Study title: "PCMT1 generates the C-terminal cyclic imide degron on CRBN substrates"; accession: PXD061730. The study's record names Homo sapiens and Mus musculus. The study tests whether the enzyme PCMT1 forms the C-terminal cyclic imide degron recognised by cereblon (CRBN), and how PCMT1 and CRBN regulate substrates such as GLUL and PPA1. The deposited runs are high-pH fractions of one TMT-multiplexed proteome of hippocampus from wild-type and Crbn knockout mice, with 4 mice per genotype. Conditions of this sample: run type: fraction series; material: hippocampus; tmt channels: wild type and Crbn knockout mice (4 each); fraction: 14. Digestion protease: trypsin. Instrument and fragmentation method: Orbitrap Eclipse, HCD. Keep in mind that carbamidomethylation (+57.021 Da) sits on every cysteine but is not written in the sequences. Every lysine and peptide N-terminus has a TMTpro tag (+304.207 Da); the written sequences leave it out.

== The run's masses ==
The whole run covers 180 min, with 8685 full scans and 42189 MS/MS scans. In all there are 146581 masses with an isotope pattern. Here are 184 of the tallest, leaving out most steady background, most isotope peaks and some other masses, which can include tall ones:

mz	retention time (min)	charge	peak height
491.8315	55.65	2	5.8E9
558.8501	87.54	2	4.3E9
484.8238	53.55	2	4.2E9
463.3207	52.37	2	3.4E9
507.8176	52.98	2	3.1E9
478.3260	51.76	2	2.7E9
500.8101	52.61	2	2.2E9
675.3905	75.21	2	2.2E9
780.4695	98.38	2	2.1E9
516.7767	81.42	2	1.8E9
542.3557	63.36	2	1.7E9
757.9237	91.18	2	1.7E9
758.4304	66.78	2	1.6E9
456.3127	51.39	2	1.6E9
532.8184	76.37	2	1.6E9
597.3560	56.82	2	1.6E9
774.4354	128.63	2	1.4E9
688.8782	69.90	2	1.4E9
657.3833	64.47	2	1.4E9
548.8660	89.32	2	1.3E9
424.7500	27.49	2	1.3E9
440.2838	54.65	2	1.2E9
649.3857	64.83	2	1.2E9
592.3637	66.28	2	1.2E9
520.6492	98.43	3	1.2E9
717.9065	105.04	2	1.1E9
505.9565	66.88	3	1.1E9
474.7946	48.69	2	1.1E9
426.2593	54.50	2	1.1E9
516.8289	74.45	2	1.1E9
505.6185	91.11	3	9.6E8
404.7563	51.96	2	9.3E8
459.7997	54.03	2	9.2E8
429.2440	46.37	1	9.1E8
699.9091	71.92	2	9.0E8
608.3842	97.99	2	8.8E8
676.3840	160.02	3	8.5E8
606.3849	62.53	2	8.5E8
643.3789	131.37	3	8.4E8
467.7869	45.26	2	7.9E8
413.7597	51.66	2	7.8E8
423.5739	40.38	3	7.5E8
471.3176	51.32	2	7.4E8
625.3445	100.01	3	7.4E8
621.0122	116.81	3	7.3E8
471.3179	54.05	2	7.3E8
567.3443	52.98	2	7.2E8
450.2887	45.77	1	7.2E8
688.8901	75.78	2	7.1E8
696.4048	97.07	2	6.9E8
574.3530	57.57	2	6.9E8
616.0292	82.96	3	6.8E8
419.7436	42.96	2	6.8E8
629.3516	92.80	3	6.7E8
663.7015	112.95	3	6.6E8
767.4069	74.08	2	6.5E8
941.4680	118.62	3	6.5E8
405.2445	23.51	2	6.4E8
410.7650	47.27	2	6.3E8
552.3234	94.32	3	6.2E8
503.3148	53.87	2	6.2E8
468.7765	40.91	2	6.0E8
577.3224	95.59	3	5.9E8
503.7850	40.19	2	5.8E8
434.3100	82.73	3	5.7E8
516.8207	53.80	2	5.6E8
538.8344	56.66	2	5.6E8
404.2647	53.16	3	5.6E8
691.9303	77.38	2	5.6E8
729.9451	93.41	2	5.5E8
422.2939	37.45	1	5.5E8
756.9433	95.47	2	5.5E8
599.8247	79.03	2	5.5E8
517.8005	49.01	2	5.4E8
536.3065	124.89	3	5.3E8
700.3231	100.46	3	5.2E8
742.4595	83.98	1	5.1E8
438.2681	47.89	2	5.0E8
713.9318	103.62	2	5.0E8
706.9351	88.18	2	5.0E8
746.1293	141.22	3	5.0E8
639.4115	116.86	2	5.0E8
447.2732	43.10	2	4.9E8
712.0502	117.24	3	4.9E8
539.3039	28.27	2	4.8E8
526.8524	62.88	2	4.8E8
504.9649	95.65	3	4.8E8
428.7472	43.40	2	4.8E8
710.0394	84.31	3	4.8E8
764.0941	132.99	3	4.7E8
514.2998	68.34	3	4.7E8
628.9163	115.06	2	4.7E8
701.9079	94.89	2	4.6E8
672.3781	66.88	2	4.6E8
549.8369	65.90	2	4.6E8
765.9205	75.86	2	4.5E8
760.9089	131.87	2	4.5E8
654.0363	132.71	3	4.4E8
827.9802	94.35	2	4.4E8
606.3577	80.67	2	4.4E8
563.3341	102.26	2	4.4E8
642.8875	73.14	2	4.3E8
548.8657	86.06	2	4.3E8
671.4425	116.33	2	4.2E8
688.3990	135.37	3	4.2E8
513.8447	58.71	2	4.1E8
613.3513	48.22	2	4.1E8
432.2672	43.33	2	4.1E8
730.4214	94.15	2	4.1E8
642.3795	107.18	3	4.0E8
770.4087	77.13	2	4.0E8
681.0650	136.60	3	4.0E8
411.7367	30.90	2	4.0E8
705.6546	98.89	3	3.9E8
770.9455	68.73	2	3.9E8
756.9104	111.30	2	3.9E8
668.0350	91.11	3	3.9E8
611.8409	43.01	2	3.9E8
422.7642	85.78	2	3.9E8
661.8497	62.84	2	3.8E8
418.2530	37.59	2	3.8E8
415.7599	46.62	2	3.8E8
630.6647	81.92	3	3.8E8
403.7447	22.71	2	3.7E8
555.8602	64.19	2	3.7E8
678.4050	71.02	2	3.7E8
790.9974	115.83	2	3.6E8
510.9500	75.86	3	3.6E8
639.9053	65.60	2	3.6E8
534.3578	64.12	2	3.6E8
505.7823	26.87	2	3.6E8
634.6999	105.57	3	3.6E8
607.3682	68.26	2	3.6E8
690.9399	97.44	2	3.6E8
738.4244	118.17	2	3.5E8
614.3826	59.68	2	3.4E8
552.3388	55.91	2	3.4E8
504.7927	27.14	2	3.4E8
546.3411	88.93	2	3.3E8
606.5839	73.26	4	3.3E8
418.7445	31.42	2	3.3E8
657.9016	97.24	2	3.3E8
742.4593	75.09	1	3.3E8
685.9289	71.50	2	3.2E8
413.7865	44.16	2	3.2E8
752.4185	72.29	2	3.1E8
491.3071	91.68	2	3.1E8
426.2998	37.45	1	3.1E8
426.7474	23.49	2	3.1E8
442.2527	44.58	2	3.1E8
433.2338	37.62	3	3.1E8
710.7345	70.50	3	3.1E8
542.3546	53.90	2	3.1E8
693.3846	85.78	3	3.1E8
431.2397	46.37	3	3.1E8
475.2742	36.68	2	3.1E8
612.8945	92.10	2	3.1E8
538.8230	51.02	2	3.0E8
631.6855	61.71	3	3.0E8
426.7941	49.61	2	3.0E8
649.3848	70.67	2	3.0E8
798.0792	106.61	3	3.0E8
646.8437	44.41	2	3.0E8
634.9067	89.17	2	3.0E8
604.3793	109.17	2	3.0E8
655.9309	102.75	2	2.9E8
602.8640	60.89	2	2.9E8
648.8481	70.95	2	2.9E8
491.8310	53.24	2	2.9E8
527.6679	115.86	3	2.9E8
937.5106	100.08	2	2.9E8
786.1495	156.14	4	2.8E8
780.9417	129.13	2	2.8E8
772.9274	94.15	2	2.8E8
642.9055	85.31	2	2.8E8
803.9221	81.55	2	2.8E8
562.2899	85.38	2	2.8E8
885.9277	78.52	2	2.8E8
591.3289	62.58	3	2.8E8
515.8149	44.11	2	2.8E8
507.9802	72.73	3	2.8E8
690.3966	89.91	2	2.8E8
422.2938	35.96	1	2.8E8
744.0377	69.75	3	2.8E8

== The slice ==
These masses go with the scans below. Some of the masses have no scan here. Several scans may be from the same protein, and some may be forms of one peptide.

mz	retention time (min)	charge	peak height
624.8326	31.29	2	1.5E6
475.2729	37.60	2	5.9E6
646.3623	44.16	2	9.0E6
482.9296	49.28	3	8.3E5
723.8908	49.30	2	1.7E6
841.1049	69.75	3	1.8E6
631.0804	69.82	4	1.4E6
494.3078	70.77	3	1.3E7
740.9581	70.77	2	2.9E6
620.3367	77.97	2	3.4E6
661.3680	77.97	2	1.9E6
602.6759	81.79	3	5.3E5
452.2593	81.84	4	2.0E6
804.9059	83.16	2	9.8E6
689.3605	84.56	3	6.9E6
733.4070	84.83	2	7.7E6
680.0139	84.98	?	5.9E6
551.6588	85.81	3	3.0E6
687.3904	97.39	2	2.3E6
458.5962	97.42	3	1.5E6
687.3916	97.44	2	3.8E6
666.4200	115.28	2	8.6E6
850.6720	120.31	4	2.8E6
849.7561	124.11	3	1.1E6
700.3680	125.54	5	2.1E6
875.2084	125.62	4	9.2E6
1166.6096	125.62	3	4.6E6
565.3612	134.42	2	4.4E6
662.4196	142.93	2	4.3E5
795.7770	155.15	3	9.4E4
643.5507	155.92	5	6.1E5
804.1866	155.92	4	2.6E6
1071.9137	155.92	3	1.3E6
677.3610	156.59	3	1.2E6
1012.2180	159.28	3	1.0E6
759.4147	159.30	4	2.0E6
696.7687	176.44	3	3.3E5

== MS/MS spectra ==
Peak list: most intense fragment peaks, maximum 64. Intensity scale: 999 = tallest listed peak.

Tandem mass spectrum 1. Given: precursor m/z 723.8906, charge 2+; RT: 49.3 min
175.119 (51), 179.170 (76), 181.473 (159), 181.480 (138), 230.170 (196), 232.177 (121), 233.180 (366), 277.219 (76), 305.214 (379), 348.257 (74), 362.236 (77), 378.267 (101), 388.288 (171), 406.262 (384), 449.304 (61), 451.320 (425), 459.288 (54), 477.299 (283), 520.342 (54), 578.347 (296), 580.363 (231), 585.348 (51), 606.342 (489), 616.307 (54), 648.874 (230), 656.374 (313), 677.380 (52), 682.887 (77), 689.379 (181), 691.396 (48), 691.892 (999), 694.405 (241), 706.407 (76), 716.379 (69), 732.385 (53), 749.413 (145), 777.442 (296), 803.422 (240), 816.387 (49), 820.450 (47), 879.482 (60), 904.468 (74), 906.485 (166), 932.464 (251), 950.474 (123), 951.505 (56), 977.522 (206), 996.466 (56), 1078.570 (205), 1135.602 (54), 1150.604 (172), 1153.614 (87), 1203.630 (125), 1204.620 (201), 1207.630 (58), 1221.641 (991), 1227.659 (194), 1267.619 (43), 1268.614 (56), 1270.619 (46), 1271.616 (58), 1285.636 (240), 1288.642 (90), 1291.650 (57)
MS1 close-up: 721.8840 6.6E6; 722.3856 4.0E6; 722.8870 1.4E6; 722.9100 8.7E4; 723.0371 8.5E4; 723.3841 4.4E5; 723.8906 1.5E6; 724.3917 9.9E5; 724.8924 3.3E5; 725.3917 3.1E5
Annotated peaks:
mz,ion
305.21,tag ion
378.27,a1
406.26,b1
449.30,a2
451.32,y1
459.29,b2-H2O
477.30,b2
578.35,a3
580.36,y2
606.34,b3
677.38,y3-NH3
689.38,b4-CH4SO
691.89,prec-CH4SO²⁺
694.41,y3
777.44,y4-CH4SO
803.42,b5-CH4SO
906.49,y5-CH4SO
932.46,b6-CH4SO
977.52,y6-CH4SO
996.47,b6
Best candidate: TAEM(ox)NEK
P(correct): 99%
Other possibilities: -
Protein: SWI/SNF-related matrix-associated actin-dependent regulator of chromatin subfamily A member 5 (Smarca5, Q91ZW3)

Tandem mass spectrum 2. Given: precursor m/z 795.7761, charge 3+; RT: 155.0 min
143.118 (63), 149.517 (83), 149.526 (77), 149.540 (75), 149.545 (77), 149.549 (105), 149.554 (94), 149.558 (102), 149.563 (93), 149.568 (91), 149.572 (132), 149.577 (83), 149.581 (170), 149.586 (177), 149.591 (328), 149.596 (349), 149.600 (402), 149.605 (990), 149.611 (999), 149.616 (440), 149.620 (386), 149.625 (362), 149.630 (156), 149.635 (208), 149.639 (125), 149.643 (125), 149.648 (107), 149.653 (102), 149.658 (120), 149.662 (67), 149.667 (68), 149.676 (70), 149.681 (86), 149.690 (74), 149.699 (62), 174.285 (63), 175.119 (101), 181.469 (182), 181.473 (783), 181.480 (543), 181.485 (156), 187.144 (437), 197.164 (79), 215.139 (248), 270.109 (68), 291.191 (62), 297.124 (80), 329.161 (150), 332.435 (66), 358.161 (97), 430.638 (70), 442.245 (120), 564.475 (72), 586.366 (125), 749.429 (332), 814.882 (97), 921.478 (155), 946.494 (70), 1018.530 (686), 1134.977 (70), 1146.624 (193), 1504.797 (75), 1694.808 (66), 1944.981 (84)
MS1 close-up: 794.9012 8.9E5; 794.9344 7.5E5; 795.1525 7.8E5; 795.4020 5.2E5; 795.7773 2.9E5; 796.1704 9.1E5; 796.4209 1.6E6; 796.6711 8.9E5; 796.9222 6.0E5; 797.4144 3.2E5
Annotated peaks: nothing assigned
Best candidate: unknown

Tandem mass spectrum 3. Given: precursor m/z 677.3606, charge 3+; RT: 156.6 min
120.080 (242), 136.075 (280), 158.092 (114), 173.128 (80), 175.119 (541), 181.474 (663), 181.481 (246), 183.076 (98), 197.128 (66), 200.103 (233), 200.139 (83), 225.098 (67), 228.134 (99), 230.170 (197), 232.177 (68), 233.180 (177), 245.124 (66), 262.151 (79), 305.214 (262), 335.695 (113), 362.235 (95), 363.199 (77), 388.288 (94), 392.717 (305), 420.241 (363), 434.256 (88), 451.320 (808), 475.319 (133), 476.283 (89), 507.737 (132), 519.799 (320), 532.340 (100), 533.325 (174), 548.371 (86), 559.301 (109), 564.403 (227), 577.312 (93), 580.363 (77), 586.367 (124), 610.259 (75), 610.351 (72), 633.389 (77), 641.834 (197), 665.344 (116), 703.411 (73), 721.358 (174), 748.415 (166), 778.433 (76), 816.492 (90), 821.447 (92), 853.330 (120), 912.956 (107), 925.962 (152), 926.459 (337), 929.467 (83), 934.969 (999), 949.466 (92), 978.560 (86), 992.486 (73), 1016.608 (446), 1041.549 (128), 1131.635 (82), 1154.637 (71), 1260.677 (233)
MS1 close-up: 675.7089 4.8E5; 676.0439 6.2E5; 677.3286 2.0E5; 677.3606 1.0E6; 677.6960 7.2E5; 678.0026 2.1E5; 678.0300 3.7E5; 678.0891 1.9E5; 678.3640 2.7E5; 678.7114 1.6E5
Annotated peaks:
mz,ion
158.09,y1-NH3
175.12,y1
245.12,y2-NH3
262.15,y2
305.21,tag ion
362.24,b1
363.20,y3
475.32,b2
476.28,y4
532.34,b3
577.31,y10²⁺
633.39,b4
641.83,y11²⁺
703.41,y6
748.42,b5
816.49,y7
1016.61,y9
Best candidate: GLGTDEDSILNLLTSR and a sodium ion in place of a proton (+21.982 Da), position not fixed by the fragments
P(correct): 90%
Other possibilities: -
Protein: Annexin A5 (Anxa5, P48036)

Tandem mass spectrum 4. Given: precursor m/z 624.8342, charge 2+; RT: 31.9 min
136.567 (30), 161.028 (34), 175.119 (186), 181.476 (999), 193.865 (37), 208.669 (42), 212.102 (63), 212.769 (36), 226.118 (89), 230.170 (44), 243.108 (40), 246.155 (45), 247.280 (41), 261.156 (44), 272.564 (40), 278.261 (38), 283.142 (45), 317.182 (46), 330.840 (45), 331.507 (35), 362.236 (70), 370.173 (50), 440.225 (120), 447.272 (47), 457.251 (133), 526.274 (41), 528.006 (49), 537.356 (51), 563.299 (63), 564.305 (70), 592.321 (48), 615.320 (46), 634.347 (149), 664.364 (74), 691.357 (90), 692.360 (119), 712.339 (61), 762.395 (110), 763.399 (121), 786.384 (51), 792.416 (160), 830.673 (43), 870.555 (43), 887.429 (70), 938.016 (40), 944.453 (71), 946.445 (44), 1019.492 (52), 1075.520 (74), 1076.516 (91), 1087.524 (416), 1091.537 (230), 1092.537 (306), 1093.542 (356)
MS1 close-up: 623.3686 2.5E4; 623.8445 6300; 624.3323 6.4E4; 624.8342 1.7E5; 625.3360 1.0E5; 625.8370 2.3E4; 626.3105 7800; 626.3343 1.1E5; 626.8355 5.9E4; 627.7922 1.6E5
Annotated peaks:
mz,ion
175.12,y1
243.11,int. GNA
246.16,y2
283.14,int. PNA
362.24,b1
370.17,int. NASP
440.23,y4-NH3
457.25,y4
526.27,y5-H2O
615.32,y6
634.35,b4
712.34,y7-NH3
786.38,y8
792.42,b6
887.43,y9
Best candidate: GTGNASPNAR
P(correct): 99%
Other possibilities: -
Protein: Protein unc-13 homolog B (Unc13b, Q9Z1N9)

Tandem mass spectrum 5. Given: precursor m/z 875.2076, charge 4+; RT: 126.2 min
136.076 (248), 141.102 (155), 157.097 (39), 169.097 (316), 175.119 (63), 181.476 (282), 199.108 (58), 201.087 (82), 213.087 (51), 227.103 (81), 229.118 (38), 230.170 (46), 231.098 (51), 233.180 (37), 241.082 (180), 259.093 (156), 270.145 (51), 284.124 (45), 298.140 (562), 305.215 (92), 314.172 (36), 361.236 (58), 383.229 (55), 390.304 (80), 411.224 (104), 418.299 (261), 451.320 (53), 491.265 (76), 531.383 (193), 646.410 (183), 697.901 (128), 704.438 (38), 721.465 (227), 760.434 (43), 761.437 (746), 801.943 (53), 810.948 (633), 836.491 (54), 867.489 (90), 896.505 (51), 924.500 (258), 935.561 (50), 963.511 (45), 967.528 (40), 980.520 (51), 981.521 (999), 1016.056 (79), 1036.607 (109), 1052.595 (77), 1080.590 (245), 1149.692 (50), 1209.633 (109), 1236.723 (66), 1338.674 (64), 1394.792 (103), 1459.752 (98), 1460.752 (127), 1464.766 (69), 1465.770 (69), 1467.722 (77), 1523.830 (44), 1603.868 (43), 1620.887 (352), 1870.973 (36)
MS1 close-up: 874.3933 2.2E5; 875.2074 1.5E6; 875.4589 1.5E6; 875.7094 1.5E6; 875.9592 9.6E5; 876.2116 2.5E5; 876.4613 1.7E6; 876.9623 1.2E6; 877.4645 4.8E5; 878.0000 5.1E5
Annotated peaks:
mz,ion
136.08,imm. Y
141.10,int. PA-CO
157.10,int. GV
169.10,int. PA
175.12,y1
199.11,int. EP-CO
201.09,int. AE
227.10,int. EP
229.12,int. ID
231.10,int. EE-CO
241.08,int. EE-H2O
259.09,int. EE
284.12,int. PEG
298.14,int. EPA
305.22,tag ion
314.17,int. AEL
361.24,y3²⁺
390.30,a1
411.22,int. PAEL
418.30,b1
531.38,b2
646.41,b3
697.90,y10²⁺
704.44,y3-NH3
721.47,y3
761.44,b4
801.94,y12-H2O²⁺
810.95,y12²⁺
836.49,y4
867.49,y13²⁺
896.51,a5
924.50,b5
935.56,y5
963.51,b6-H2O
967.53,y15²⁺
981.52,b6
1016.06,y16²⁺
1036.61,y6
1052.60,a7
1080.59,b7
1149.69,y7
1209.63,b8
1236.72,y8
1338.67,b9
1394.79,y10
1467.72,b10
1523.83,y11
1603.87,y12-NH3
1620.89,y12
Best candidate: LIDDYGVEEEPAELPEGTSLTVDNKR
P(correct): 99%
Other possibilities: -
Protein: Transcriptional activator protein Pur-alpha (Pura, P42669)

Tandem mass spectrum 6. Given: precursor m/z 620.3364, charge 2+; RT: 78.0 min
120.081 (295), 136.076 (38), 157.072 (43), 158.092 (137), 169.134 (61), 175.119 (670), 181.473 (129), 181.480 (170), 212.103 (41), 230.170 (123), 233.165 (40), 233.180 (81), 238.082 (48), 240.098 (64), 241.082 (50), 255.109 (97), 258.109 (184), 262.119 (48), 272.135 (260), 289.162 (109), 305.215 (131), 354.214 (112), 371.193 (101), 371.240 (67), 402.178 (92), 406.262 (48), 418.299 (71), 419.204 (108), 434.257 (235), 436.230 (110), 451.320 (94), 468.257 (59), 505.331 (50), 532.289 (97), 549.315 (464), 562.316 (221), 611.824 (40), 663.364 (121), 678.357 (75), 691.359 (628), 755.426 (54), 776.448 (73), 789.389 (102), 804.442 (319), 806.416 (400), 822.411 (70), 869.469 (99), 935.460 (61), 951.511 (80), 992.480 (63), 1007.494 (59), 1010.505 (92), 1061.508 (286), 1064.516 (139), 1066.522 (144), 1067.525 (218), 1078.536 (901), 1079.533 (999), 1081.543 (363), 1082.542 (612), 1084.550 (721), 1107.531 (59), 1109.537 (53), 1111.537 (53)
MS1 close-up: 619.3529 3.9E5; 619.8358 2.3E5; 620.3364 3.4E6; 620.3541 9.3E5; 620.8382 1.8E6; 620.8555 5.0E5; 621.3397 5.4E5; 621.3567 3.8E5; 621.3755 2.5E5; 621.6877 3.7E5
Annotated peaks:
mz,ion
120.08,imm. F
158.09,y1-NH3
175.12,y1
272.14,y2-NH3
289.16,y2
305.22,tag ion
371.19,int. QEL
406.26,a1
419.20,y3-NH3
434.26,b1
436.23,y3
532.29,y4-NH3
549.32,y4
562.32,b2
611.82,prec-NH3²⁺
663.36,a3
678.36,y5
691.36,b3
776.45,a4
789.39,y6-NH3
804.44,b4
806.42,y6
951.51,b5
Best candidate: EQELFNR
P(correct): 99%
Other possibilities: -
Protein: RNA polymerase-associated protein RTF1 homolog (Rtf1, A2AQ19)

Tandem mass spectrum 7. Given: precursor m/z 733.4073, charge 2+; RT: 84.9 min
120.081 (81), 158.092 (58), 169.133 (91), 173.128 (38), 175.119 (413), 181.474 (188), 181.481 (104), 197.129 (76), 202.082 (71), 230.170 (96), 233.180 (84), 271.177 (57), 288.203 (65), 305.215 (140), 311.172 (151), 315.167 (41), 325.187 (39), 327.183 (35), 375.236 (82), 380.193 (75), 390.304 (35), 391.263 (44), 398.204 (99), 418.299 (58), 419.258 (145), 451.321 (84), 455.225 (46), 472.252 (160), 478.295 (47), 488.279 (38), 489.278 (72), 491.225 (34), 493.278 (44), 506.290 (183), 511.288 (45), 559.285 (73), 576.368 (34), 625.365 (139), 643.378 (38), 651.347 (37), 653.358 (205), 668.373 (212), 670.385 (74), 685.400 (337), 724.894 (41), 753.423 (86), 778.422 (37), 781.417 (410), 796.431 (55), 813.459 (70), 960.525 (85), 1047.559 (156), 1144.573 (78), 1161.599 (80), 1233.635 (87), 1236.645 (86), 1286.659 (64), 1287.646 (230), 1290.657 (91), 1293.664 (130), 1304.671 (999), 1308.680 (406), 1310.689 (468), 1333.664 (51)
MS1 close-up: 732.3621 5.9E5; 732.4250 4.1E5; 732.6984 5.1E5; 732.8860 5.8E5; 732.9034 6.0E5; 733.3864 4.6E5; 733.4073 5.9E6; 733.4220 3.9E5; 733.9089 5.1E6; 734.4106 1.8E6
Annotated peaks:
mz,ion
120.08,imm. F
158.09,y1-NH3
169.13,int. PV-CO
175.12,y1
197.13,int. PV
202.08,int. NS
271.18,y2-NH3
288.20,y2
305.22,tag ion
311.17,int. PVN
315.17,int. NSL
325.19,int. QPV
375.24,y3
391.26,a1
398.20,int. PVNS
419.26,b1
472.25,y4-NH3
478.30,a2
488.28,b2-H2O
489.28,y4
506.29,b2
511.29,int. PVNSL
625.37,a3
653.36,b3
668.37,y6-NH3
685.40,y6
724.89,prec-NH3²⁺
753.42,a4
781.42,b4
796.43,y7-NH3
813.46,y7
960.53,y8
1047.56,y9
Best candidate: NSFQPVNSLR
P(correct): 99%
Other possibilities: -
Protein: RNA-binding protein 5 (Rbm5, Q91YE7)

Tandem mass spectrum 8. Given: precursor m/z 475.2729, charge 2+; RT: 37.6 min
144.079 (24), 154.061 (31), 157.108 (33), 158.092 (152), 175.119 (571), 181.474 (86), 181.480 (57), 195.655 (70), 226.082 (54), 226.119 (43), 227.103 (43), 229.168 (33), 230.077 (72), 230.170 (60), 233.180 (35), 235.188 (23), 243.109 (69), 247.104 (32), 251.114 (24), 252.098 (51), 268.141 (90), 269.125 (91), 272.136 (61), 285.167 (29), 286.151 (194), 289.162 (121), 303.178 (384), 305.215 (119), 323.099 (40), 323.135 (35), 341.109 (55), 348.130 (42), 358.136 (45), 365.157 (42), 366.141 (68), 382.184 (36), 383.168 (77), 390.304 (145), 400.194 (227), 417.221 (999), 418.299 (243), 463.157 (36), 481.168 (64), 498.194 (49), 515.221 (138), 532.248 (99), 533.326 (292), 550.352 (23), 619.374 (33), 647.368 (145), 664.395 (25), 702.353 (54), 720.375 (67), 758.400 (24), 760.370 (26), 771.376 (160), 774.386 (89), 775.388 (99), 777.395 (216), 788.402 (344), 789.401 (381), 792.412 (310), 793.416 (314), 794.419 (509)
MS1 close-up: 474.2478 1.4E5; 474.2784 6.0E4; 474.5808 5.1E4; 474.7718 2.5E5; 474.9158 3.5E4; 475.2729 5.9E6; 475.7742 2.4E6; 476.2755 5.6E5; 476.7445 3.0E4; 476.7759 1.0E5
Annotated peaks: nothing assigned
Best candidate: unassigned

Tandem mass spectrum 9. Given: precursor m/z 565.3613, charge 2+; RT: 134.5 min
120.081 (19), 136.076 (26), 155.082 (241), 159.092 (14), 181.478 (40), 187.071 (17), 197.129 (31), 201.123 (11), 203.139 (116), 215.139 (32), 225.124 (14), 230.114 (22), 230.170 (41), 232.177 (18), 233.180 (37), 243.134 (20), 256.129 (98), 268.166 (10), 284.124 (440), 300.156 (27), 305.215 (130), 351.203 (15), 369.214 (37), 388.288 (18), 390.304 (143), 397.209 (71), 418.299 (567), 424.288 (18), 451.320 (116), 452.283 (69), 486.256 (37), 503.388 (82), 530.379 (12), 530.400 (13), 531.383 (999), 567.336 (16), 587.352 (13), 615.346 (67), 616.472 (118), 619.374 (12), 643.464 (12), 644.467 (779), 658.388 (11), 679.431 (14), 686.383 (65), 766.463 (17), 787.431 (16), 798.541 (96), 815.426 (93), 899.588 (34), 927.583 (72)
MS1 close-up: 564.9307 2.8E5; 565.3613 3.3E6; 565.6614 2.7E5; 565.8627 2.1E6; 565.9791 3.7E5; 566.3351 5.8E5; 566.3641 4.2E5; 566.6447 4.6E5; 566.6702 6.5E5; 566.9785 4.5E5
Annotated peaks:
mz,ion
155.08,int. PG
187.07,int. GE
203.14,y2
215.14,int. EL-CO
225.12,int. EL-H2O
243.13,int. EL
268.17,int. LPG
284.12,int. PGE
300.16,int. GEL
305.22,tag ion
390.30,a1
397.21,int. LPGE
418.30,b1
486.26,y5
503.39,a2
531.38,b2
616.47,a3
644.47,b3
798.54,b5
899.59,a6
927.58,b6
Best candidate: LLLPGELA
P(correct): 90%
Other possibilities: -
Protein: Histone H2B type 1-C/E/G (H2bc4, Q6ZWY9) (or a close relative)

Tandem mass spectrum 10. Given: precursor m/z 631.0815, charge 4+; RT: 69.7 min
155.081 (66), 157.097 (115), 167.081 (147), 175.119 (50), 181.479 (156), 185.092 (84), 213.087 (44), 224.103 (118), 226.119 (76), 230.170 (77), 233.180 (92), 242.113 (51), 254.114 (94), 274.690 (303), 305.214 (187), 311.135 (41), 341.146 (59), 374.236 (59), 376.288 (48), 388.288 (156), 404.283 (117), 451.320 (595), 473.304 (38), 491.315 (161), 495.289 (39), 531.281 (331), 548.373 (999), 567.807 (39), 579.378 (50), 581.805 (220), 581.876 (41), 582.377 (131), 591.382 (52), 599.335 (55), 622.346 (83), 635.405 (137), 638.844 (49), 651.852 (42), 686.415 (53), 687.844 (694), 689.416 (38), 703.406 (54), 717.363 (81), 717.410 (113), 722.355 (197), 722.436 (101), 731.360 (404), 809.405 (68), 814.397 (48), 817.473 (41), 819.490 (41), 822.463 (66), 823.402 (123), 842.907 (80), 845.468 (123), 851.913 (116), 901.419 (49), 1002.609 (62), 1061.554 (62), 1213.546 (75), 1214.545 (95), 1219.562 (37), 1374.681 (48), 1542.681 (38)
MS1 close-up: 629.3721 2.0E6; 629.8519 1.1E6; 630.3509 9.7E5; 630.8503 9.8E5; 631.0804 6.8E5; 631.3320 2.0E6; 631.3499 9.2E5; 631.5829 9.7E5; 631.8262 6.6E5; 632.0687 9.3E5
Annotated peaks:
mz,ion
155.08,int. GP
157.10,int. SP-CO
167.08,int. SP-H2O
185.09,int. SP
213.09,int. PD
224.10,int. PSG-H2O
242.11,int. PSG
274.69,y2²⁺
305.21,tag ion
451.32,y1
531.28,b7²⁺
548.37,y2
581.81,b8²⁺
635.41,y3
687.84,b10²⁺
703.41,b4-NH3
722.36,b11-H2O²⁺
722.44,y4
731.36,b11²⁺
814.40,b13-H2O²⁺
819.49,y5
823.40,b13²⁺
842.91,b14-H2O²⁺
851.91,b14²⁺
1061.55,b7
1374.68,b10
Best candidate: TASRPEDTPDSPSGPSSPK
P(correct): 99%
Other possibilities: -
Protein: F-actin-uncapping protein LRRC16A (Carmil1, Q6EDY6)

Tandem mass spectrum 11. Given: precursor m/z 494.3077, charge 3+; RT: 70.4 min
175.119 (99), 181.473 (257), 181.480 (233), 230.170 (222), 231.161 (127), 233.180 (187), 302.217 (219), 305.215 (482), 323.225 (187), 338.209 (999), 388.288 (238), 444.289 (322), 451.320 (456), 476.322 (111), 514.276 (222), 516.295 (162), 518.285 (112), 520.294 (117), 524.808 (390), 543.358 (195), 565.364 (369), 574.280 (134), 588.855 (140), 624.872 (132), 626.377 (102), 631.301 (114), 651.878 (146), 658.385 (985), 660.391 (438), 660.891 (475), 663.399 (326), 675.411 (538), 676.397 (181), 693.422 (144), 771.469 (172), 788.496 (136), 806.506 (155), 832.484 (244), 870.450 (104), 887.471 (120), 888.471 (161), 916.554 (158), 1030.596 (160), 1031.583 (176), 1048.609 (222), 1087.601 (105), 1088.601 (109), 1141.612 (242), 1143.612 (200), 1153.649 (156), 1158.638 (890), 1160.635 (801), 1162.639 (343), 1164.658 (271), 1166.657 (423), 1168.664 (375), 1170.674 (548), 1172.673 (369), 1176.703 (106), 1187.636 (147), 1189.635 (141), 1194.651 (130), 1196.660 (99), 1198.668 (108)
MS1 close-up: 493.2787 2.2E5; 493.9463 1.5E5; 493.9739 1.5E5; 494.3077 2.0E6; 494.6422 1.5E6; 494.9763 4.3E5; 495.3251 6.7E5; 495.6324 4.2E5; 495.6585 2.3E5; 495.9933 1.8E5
Annotated peaks:
mz,ion
231.16,b1²⁺
305.22,tag ion
338.21,b3²⁺
451.32,y1
543.36,b2-NH3
565.36,y2
658.39,b3-NH3
675.41,b3
676.40,y3-NH3
693.42,y3
771.47,b4-NH3
788.50,b4
806.51,y4
916.55,b5
1030.60,b6
Best candidate: RVDIQNK
P(correct): 99%
Other possibilities: -
Protein: Transcriptional activator protein Pur-alpha (Pura, P42669)

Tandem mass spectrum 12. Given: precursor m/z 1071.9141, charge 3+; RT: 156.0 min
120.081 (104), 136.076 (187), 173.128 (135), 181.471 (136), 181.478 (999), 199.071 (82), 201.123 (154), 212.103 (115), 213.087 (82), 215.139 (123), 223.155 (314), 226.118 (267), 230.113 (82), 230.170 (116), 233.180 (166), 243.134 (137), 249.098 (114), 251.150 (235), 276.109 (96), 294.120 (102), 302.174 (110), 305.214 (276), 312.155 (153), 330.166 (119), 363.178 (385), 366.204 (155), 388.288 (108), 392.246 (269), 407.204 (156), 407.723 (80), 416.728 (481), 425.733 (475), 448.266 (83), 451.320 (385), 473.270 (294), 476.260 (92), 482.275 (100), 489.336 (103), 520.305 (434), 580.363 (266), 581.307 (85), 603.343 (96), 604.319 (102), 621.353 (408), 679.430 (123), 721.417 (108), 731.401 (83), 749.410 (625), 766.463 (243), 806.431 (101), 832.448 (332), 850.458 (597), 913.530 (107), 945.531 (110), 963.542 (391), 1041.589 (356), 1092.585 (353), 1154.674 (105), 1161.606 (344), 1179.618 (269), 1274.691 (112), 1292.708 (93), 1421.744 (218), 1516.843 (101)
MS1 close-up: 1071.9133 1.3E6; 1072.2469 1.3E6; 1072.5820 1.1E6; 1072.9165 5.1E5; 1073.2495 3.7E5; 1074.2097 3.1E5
Annotated peaks:
mz,ion
120.08,imm. F
136.08,imm. Y
173.13,int. SL-CO
201.12,int. SL
212.10,int. QT-H2O
215.14,int. TL
223.16,int. HI-CO
226.12,int. PQ
230.11,int. QT
243.13,int. LE
251.15,int. HI
305.21,tag ion
312.16,int. LES-H2O
330.17,int. LES
363.18,int. PQH
392.25,b1
448.27,y5-H2O²⁺
451.32,y1
476.26,int. IPQH
520.31,b2
580.36,y2
603.34,b3-H2O
604.32,int. PQHIGA
621.35,b3
679.43,y3
721.42,a4
731.40,b4-H2O
749.41,b4
766.46,y4
832.45,b5-H2O
850.46,b5
913.53,y5
945.53,b6-H2O
963.54,b6
1041.59,y7
1092.59,b7
1154.67,y8
1161.61,b8-H2O
1179.62,b8
1274.69,b9-H2O
1292.71,b9
1421.74,b10
1516.84,y11
Best candidate: SQTQTLESLEYIPQHIGAFSVEK
P(correct): 99%
Other possibilities: -
Protein: Alsin (Als2, Q920R0)

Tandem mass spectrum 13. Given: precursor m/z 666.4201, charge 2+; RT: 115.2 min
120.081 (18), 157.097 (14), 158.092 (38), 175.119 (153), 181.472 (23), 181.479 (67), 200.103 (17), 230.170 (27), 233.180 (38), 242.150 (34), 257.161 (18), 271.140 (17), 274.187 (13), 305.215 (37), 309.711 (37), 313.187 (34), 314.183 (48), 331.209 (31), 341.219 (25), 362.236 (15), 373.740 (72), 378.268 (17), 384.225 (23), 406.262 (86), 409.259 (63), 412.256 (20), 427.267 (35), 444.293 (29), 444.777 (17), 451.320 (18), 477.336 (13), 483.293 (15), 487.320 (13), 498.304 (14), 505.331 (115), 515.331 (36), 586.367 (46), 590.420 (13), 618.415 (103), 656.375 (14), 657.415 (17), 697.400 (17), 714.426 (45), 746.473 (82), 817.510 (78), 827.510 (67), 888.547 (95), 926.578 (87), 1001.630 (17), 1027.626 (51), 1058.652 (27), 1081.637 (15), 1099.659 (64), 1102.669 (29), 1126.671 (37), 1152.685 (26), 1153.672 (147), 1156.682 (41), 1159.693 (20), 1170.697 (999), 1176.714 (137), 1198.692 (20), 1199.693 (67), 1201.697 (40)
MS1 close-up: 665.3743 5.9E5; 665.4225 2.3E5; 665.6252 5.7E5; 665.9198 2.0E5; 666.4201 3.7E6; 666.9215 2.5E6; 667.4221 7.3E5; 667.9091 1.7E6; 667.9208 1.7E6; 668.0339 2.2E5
Annotated peaks:
mz,ion
158.09,y1-NH3
175.12,y1
242.15,int. ALG
257.16,y2-NH3
271.14,int. QAA
274.19,y2
305.22,tag ion
313.19,int. LQA
314.18,y3-NH3
331.21,y3
341.22,int. VLQ
378.27,a1
384.23,int. LQAA
406.26,b1
412.26,int. VLQA
427.27,y4-NH3
444.29,y4
477.34,a2
487.32,b2-H2O
498.30,y5-NH3
505.33,b2
515.33,y5
586.37,y6
590.42,a3
618.42,b3
657.42,prec-H2O²⁺
697.40,y7-NH3
714.43,y7
746.47,b4
817.51,b5
827.51,y8
888.55,b6
926.58,y9
1001.63,b7
1058.65,b8
Best candidate: TVLQAALGVR
P(correct): 99%
Other possibilities: -
Protein: Alsin (Als2, Q920R0)

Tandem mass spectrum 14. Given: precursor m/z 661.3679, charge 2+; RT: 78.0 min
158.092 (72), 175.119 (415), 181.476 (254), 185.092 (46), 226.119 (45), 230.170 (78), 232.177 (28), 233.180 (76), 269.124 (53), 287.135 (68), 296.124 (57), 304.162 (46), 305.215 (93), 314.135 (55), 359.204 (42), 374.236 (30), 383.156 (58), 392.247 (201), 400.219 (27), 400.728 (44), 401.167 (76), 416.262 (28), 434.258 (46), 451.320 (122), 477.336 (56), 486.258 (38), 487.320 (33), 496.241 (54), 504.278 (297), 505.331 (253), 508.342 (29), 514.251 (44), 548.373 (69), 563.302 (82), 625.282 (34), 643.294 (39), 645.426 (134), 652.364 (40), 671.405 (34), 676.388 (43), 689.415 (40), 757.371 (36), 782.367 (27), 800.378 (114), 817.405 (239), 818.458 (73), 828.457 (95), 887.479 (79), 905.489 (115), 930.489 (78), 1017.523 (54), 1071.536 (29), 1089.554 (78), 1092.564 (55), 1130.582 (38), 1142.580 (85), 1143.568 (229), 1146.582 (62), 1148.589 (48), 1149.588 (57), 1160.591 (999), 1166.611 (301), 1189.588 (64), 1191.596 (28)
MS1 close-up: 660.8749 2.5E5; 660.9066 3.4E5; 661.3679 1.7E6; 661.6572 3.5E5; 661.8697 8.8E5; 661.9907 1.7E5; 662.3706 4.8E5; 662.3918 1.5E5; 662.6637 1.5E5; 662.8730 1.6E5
Annotated peaks:
mz,ion
158.09,y1-NH3
175.12,y1
287.14,y2-NH3
296.12,int. PSE-H2O
304.16,y2
305.22,tag ion
314.14,int. PSE
392.25,b1
400.22,y3-NH3
401.17,int. PSES
477.34,a2
487.32,b2-H2O
504.28,y4
505.33,b2
514.25,int. PSESL
643.29,int. PSESLE
652.36,prec-H2O²⁺
671.41,b4-H2O
689.42,b4
800.38,y7-NH3
817.41,y7
818.46,b5
887.48,b6-H2O
905.49,b6
930.49,y8
Best candidate: SLPSESLER
P(correct): 99%
Other possibilities: -
Protein: DENN domain-containing protein 4C (Dennd4c, A6H8H2)

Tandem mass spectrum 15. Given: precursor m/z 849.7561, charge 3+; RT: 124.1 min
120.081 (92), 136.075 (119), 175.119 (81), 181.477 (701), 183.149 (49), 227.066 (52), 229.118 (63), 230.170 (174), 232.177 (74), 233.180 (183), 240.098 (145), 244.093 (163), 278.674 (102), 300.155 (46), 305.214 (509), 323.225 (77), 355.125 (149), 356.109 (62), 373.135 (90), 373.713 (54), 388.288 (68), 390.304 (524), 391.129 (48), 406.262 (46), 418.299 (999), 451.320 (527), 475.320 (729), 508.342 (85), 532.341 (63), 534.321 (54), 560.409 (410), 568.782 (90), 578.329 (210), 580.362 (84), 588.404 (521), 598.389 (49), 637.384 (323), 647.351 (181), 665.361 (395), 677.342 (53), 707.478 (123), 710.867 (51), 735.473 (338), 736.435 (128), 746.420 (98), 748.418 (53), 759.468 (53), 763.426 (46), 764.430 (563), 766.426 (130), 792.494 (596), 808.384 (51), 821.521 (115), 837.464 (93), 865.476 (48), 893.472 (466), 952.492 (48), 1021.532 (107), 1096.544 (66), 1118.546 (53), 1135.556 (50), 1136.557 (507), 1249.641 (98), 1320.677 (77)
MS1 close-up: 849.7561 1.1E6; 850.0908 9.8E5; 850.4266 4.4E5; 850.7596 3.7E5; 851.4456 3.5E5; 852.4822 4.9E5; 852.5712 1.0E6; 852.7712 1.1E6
Annotated peaks:
mz,ion
229.12,int. VE
244.09,int. QD
300.16,int. DLA
305.21,tag ion
355.13,int. EQD-H2O
373.14,int. EQD
390.30,a1
391.13,int. MGSD
418.30,b1
451.32,y1
578.33,b2
580.36,y2
637.38,y3
647.35,b3-H2O
665.36,b3
736.44,a4
746.42,b4-H2O
748.42,y4-H2O
764.43,b4
766.43,y4
837.46,y5
865.48,a5
893.47,b5
952.49,y6
1021.53,b6
1096.54,y8
1118.55,b7-H2O
1136.56,b7
1249.64,b8
1320.68,b9
Best candidate: LCSVEQDLAMGSDAEGEK
P(correct): 99%
Other possibilities: -
Protein: Syntaxin-binding protein 2 (Stxbp2, Q64324)

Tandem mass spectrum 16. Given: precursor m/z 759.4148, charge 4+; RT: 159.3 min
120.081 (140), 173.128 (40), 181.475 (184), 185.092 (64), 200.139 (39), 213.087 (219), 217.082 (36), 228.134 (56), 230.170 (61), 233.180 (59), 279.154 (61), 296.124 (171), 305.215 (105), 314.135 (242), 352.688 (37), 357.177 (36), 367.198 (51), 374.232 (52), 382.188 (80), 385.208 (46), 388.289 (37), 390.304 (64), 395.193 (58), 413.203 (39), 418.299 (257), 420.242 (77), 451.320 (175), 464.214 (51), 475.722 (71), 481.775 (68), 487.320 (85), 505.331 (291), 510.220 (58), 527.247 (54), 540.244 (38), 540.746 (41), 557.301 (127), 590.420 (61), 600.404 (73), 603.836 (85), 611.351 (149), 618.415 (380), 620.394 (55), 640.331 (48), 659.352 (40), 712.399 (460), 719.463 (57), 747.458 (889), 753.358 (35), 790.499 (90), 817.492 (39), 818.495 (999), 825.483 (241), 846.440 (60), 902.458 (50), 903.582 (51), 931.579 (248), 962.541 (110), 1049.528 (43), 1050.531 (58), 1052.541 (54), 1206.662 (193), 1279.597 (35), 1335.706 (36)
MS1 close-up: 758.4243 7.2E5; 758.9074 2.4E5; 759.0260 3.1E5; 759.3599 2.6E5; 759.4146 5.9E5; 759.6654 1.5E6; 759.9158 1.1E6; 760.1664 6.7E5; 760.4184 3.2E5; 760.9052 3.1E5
Annotated peaks:
mz,ion
120.08,imm. F
185.09,int. PD-CO
200.14,int. NL-CO
213.09,int. PD
217.08,int. DT
228.13,int. NL
296.12,int. PDT-H2O
305.22,tag ion
314.14,int. PDT
357.18,int. NLE
382.19,int. PFH
390.30,a1
413.20,int. PDTV
418.30,b1
451.32,y1
481.78,y5²⁺
487.32,b2-H2O
505.33,b2
527.25,int. PDTVN
590.42,a3
600.40,b3-H2O
603.84,y7²⁺
611.35,y2
618.42,b3
640.33,int. PDTVNL
659.35,y8-H2O²⁺
712.40,y3
719.46,a4
747.46,b4
790.50,a5
818.50,b5
825.48,y4
846.44,y11²⁺
903.58,a6
931.58,b6
962.54,y5
1052.54,y15²⁺
1206.66,y7
1335.71,y8
Best candidate: LSLEAIPDTVNLEEPFHITCK
P(correct): 99%
Other possibilities: -
Protein: Trafficking protein particle complex subunit 13 (Trappc13, Q3TIR1)

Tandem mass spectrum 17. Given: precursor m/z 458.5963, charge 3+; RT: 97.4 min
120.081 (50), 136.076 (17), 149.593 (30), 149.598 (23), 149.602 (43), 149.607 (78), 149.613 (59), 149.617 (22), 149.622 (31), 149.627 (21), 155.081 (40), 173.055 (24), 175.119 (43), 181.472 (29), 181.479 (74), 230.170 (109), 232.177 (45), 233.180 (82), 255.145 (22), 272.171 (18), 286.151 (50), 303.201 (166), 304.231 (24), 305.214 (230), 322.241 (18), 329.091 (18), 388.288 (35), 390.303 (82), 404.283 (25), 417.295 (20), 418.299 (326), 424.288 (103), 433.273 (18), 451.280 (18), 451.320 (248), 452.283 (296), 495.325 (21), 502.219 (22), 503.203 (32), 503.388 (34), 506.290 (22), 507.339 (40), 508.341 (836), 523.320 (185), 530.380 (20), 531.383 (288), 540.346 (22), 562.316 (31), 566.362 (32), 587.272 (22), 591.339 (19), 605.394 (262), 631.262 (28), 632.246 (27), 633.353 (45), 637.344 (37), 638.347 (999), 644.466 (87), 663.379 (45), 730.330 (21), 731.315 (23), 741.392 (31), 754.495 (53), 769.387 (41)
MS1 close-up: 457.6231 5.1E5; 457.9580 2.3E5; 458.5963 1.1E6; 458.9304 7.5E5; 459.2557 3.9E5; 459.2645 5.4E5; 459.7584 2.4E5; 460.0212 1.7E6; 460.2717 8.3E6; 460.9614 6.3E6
Annotated peaks:
mz,ion
120.08,imm. F
155.08,int. PG
303.20,y3²⁺
305.21,tag ion
424.29,a1
451.32,y1
452.28,b1
495.33,a2
508.34,y2
523.32,b2
605.39,y3
638.35,b3
741.39,a4
769.39,b4
Best candidate: FADMPGK
P(correct): 98%
Other possibilities: -
Protein: WW domain-binding protein 11 (Wbp11, Q923D5)

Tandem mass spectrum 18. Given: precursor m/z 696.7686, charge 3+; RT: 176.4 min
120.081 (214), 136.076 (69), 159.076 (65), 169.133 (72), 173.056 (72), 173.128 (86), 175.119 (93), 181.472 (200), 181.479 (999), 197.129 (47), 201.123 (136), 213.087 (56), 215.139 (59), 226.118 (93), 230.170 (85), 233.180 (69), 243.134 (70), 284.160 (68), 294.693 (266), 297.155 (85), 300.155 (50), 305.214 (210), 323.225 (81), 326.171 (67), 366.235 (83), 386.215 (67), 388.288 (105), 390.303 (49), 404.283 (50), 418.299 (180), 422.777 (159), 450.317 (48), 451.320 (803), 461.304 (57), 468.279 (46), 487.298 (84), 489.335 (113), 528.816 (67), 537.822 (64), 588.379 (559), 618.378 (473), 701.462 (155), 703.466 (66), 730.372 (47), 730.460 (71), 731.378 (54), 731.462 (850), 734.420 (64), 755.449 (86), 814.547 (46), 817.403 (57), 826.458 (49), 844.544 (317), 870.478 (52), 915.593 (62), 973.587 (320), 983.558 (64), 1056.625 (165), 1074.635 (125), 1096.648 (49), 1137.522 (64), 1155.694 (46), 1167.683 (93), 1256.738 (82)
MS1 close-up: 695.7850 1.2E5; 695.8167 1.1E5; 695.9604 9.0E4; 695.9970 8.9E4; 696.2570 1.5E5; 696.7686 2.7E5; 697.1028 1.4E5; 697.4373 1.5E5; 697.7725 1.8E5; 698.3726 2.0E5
Annotated peaks:
mz,ion
173.13,int. TV-CO
197.13,int. TL-H2O
201.12,int. TV
215.14,int. TL
243.13,int. EL
294.69,y2²⁺
305.21,tag ion
390.30,a1
418.30,b1
451.32,y1
489.34,b2
588.38,y2
618.38,b3
701.46,y3
703.47,a4
731.46,b4
814.55,y4
844.54,b5
915.59,y5
973.59,b6
1056.63,b7-H2O
1074.64,b7
1155.69,b8-H2O
1256.74,b9-H2O
Best candidate: IAELLETVTLIHK
P(correct): 99%
Other possibilities: -
Protein: Ubiquitin carboxyl-terminal hydrolase 10 (Usp10, P52479)

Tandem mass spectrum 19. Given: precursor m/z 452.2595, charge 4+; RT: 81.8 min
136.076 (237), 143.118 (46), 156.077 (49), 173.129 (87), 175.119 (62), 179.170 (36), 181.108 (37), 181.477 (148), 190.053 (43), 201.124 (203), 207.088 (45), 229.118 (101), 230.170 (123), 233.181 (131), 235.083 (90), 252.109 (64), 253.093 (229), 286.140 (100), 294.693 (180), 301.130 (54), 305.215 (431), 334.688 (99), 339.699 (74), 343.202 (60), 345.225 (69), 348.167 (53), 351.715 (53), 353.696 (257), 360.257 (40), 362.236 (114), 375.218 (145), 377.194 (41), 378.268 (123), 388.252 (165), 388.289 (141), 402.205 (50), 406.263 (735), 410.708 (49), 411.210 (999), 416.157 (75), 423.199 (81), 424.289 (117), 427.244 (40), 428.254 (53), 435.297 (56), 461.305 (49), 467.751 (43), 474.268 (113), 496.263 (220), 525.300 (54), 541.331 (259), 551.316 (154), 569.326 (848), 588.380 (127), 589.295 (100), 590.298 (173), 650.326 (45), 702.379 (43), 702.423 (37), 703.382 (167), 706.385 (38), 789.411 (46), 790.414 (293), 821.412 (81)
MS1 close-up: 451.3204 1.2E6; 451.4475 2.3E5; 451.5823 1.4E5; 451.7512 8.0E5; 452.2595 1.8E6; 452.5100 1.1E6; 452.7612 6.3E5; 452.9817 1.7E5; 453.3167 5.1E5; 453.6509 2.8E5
Annotated peaks:
mz,ion
136.08,imm. Y
201.12,int. DI-CO
229.12,int. DI
252.11,int. NH
253.09,int. HD
286.14,int. DIG
294.69,y2²⁺
301.13,int. YH
305.22,tag ion
343.20,y3-NH3²⁺
351.72,y3²⁺
353.70,b3²⁺
378.27,a1
402.21,b4-H2O²⁺
406.26,b1
411.21,b4²⁺
416.16,int. YHD
423.20,int. HDIG
428.25,y5-NH3²⁺
467.75,b5²⁺
496.26,b6²⁺
541.33,a2
551.32,b2-H2O
569.33,b2
588.38,y2
702.42,y3
706.39,b3
821.41,b4
Best candidate: TYHDIGLNHK
P(correct): 99%
Other possibilities: -
Protein: Protein NDRG3 (Ndrg3, Q9QYF9)

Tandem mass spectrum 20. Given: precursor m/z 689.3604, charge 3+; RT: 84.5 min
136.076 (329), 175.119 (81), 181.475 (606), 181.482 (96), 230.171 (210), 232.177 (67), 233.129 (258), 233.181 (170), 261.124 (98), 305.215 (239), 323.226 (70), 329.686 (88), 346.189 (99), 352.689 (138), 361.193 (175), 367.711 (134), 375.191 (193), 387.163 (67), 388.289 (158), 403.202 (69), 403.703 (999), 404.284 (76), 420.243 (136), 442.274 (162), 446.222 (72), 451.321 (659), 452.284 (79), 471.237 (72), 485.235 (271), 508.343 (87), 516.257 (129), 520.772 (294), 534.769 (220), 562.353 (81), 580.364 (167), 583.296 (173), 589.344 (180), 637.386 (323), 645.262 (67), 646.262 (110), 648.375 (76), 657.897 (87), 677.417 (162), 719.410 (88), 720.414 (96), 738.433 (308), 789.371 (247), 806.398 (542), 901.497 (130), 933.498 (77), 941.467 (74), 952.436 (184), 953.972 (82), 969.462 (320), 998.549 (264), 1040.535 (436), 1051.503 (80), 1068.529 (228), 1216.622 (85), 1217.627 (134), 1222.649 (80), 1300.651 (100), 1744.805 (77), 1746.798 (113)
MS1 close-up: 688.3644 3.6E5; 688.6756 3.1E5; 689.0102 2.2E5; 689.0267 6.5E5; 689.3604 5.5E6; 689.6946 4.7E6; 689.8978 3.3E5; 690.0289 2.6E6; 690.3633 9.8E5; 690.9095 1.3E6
Annotated peaks:
mz,ion
136.08,imm. Y
233.13,int. PY-CO
261.12,int. PY
305.22,tag ion
346.19,b3²⁺
387.16,int. RDD
403.70,b4²⁺
420.24,b1
451.32,y1
485.24,b5²⁺
534.77,b6²⁺
562.35,y2-H2O
580.36,y2
583.30,b7²⁺
637.39,y3
738.43,y4
789.37,b4-NH3
806.40,b4
901.50,y5
941.47,a5
952.44,b5-NH3
969.46,b5
998.55,y6
1040.54,a6
1051.50,b6-NH3
1068.53,b6
Best candidate: DRDDYVPYTGEK
P(correct): 99%
Other possibilities: -
Protein: Tropomodulin-3 (Tmod3, Q9JHJ0)

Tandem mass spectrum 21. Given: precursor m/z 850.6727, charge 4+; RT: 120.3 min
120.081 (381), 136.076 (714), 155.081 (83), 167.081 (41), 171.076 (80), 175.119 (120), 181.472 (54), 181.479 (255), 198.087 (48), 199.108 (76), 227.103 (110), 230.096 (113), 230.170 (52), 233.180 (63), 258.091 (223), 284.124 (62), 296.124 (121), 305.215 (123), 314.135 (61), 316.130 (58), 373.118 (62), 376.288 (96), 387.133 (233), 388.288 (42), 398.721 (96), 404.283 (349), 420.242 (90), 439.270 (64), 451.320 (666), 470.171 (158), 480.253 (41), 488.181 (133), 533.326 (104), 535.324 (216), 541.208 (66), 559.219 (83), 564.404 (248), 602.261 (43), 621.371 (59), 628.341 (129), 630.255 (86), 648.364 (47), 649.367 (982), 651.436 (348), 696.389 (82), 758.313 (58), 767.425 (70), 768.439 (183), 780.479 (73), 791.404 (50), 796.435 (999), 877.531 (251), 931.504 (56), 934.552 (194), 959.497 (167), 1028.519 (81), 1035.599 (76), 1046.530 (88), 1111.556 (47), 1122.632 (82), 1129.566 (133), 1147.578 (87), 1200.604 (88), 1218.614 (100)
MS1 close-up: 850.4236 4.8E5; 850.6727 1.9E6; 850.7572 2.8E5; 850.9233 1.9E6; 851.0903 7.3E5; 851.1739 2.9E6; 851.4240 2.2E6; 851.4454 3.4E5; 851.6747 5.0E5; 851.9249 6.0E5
Annotated peaks:
mz,ion
120.08,imm. F
136.08,imm. Y
155.08,int. GP
199.11,int. PE-CO
227.10,int. PE
230.10,int. PC-CO
258.09,int. PC
284.12,int. GPE
296.12,int. PES-H2O
305.22,tag ion
314.14,int. PES
376.29,a1
387.13,int. PCE
404.28,b1
439.27,y5²⁺
451.32,y1
488.18,int. PCET
535.32,b2
559.22,int. PCETA
564.40,y2
621.37,a3
630.26,int. PCETAA
649.37,b3
651.44,y3
768.44,a4
780.48,y4
796.44,b4
877.53,y5
931.50,a5
934.55,y6
959.50,b5
1028.52,b6-H2O
1035.60,y7
1046.53,b6
1122.63,y8
1129.57,b7-H2O
1147.58,b7
1200.60,b8-H2O
1218.61,b8
Best candidate: VMNFYSTAPCETAAQSGSASTGPESLK
P(correct): 99%
Other possibilities: -
Protein: Alsin (Als2, Q920R0)

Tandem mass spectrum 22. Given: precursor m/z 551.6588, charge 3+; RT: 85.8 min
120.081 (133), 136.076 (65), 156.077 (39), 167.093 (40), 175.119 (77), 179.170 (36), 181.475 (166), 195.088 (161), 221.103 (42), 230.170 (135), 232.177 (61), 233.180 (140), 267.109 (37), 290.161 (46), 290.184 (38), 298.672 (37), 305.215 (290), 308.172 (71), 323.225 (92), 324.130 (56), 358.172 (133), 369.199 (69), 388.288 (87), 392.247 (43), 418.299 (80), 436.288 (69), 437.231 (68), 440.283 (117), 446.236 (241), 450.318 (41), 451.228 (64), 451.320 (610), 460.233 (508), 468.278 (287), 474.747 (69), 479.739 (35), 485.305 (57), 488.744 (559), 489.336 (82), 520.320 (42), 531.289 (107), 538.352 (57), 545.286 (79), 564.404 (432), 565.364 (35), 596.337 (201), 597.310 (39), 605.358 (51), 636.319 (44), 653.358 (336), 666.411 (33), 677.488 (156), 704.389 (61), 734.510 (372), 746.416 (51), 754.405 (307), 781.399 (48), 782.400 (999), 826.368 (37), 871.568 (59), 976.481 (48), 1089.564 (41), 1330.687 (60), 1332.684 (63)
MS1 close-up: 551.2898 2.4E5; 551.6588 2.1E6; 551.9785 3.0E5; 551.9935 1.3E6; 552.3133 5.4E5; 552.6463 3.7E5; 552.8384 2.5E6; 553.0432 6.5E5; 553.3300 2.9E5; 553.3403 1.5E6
Annotated peaks:
mz,ion
136.08,imm. Y
167.09,int. HG-CO
195.09,int. HG
267.11,int. EH
305.22,tag ion
308.17,int. HGL
324.13,int. GEH
436.29,y5²⁺
440.28,a1
451.23,b5-H2O²⁺
451.32,y1
460.23,b5²⁺
468.28,b1
479.74,b6-H2O²⁺
488.74,b6²⁺
520.32,y7-H2O²⁺
545.29,b7²⁺
564.40,y2
596.34,b2
653.36,b3
677.49,y3
734.51,y4
754.41,a4
782.40,b4
871.57,y5
976.48,b6
1089.56,b7
Best candidate: YQGEHGLLK
P(correct): 99%
Other possibilities: -
Protein: CCA tRNA nucleotidyltransferase 1, mitochondrial (Trnt1, Q8K1J6)

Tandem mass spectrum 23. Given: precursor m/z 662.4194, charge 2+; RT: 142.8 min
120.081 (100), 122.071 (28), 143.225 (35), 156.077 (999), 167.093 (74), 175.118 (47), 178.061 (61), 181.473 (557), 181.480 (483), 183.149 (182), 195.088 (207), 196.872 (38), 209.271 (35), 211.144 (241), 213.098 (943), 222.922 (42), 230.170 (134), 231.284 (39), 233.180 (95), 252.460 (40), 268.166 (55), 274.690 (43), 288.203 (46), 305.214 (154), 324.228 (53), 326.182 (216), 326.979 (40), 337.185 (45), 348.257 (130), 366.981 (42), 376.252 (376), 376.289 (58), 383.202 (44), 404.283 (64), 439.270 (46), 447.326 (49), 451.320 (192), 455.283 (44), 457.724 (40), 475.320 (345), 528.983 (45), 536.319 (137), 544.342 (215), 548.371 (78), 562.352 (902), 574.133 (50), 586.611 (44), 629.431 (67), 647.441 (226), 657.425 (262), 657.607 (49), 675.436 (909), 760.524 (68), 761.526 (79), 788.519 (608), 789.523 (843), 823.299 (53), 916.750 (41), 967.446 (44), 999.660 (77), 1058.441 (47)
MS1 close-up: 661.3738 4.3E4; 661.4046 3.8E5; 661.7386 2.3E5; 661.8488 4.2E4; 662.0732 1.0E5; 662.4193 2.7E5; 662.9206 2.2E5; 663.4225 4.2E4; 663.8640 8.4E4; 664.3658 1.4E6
Annotated peaks:
mz,ion
156.08,y1
183.15,int. LP-CO
195.09,y2-H2O
211.14,int. LP
213.10,y2
305.21,tag ion
324.23,int. ILP
326.18,y3
348.26,a1
376.25,b1
439.27,y4
447.33,a2
475.32,b2
536.32,y5
544.34,b3-H2O
562.35,b3
647.44,a4
657.43,b4-H2O
675.44,b4
760.52,a5
788.52,b5
Best candidate: AVSILPLLGH
P(correct): 99%
Other possibilities: -
Protein: WW domain-binding protein 11 (Wbp11, Q923D5)

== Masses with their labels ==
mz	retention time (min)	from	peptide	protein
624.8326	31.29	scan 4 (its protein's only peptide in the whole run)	GTGNASPNAR	Unc13b (rests on one peptide)
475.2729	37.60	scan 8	unknown	-
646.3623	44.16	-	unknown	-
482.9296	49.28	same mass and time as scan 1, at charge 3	TAEM(ox)NEK	Smarca5
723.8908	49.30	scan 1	TAEM(ox)NEK	Smarca5
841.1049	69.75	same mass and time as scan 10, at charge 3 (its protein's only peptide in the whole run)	TASRPEDTPDSPSGPSSPK	Carmil1 (rests on one peptide)
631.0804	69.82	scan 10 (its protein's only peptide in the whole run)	TASRPEDTPDSPSGPSSPK	Carmil1 (rests on one peptide)
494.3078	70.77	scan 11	RVDIQNK	Pura
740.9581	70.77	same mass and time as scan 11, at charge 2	RVDIQNK	Pura
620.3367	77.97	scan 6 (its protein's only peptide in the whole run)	EQELFNR	Rtf1 (rests on one peptide)
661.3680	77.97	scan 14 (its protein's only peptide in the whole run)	SLPSESLER	Dennd4c (rests on one peptide)
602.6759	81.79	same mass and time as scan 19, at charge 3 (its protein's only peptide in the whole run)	TYHDIGLNHK	Ndrg3 (rests on one peptide)
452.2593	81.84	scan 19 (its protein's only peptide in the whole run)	TYHDIGLNHK	Ndrg3 (rests on one peptide)
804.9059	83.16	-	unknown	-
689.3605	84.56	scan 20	DRDDYVPYTGEK	Tmod3
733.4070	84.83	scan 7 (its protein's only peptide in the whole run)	NSFQPVNSLR	Rbm5 (rests on one peptide)
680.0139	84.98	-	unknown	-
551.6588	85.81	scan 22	YQGEHGLLK	Trnt1
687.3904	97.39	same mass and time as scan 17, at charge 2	FADMPGK	Wbp11
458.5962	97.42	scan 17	FADMPGK	Wbp11
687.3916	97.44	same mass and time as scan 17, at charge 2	FADMPGK	Wbp11
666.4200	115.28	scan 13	TVLQAALGVR	Als2
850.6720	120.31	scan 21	VMNFYSTAPCETAAQSGSASTGPESLK	Als2
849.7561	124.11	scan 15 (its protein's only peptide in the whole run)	LCSVEQDLAMGSDAEGEK	Stxbp2 (rests on one peptide)
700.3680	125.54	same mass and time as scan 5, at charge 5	LIDDYGVEEEPAELPEGTSLTVDNKR	Pura
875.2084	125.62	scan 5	LIDDYGVEEEPAELPEGTSLTVDNKR	Pura
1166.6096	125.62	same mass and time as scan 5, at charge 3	LIDDYGVEEEPAELPEGTSLTVDNKR	Pura
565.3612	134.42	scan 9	LLLPGELA	H2bc4 (or a close relative)
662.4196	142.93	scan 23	AVSILPLLGH	Wbp11
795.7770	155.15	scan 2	unknown	-
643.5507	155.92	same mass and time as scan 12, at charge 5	SQTQTLESLEYIPQHIGAFSVEK	Als2
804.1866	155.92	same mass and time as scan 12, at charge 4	SQTQTLESLEYIPQHIGAFSVEK	Als2
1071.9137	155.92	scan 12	SQTQTLESLEYIPQHIGAFSVEK	Als2
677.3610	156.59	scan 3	GLGTDEDSILNLLTSR + a sodium ion in place of a proton (+21.982 Da) (site open)	Anxa5
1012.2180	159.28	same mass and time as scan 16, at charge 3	LSLEAIPDTVNLEEPFHITCK	Trappc13
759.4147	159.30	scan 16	LSLEAIPDTVNLEEPFHITCK	Trappc13
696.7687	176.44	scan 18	IAELLETVTLIHK	Usp10

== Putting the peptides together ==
- Scans 5 and 11: 2 peptides of Transcriptional activator protein Pur-alpha (Pura, P42669). These scans cover residues 64-70 and 204-229 of its 321 residues.
- Scans 12, 13 and 21: 3 peptides of Alsin (Als2, Q920R0). These scans cover residues 42-51, 415-441 and 1336-1358 of its 1651 residues.
- Scans 17 and 23: 2 peptides of WW domain-binding protein 11 (Wbp11, Q923D5). These scans cover residues 179-188 and 310-316 of its 641 residues.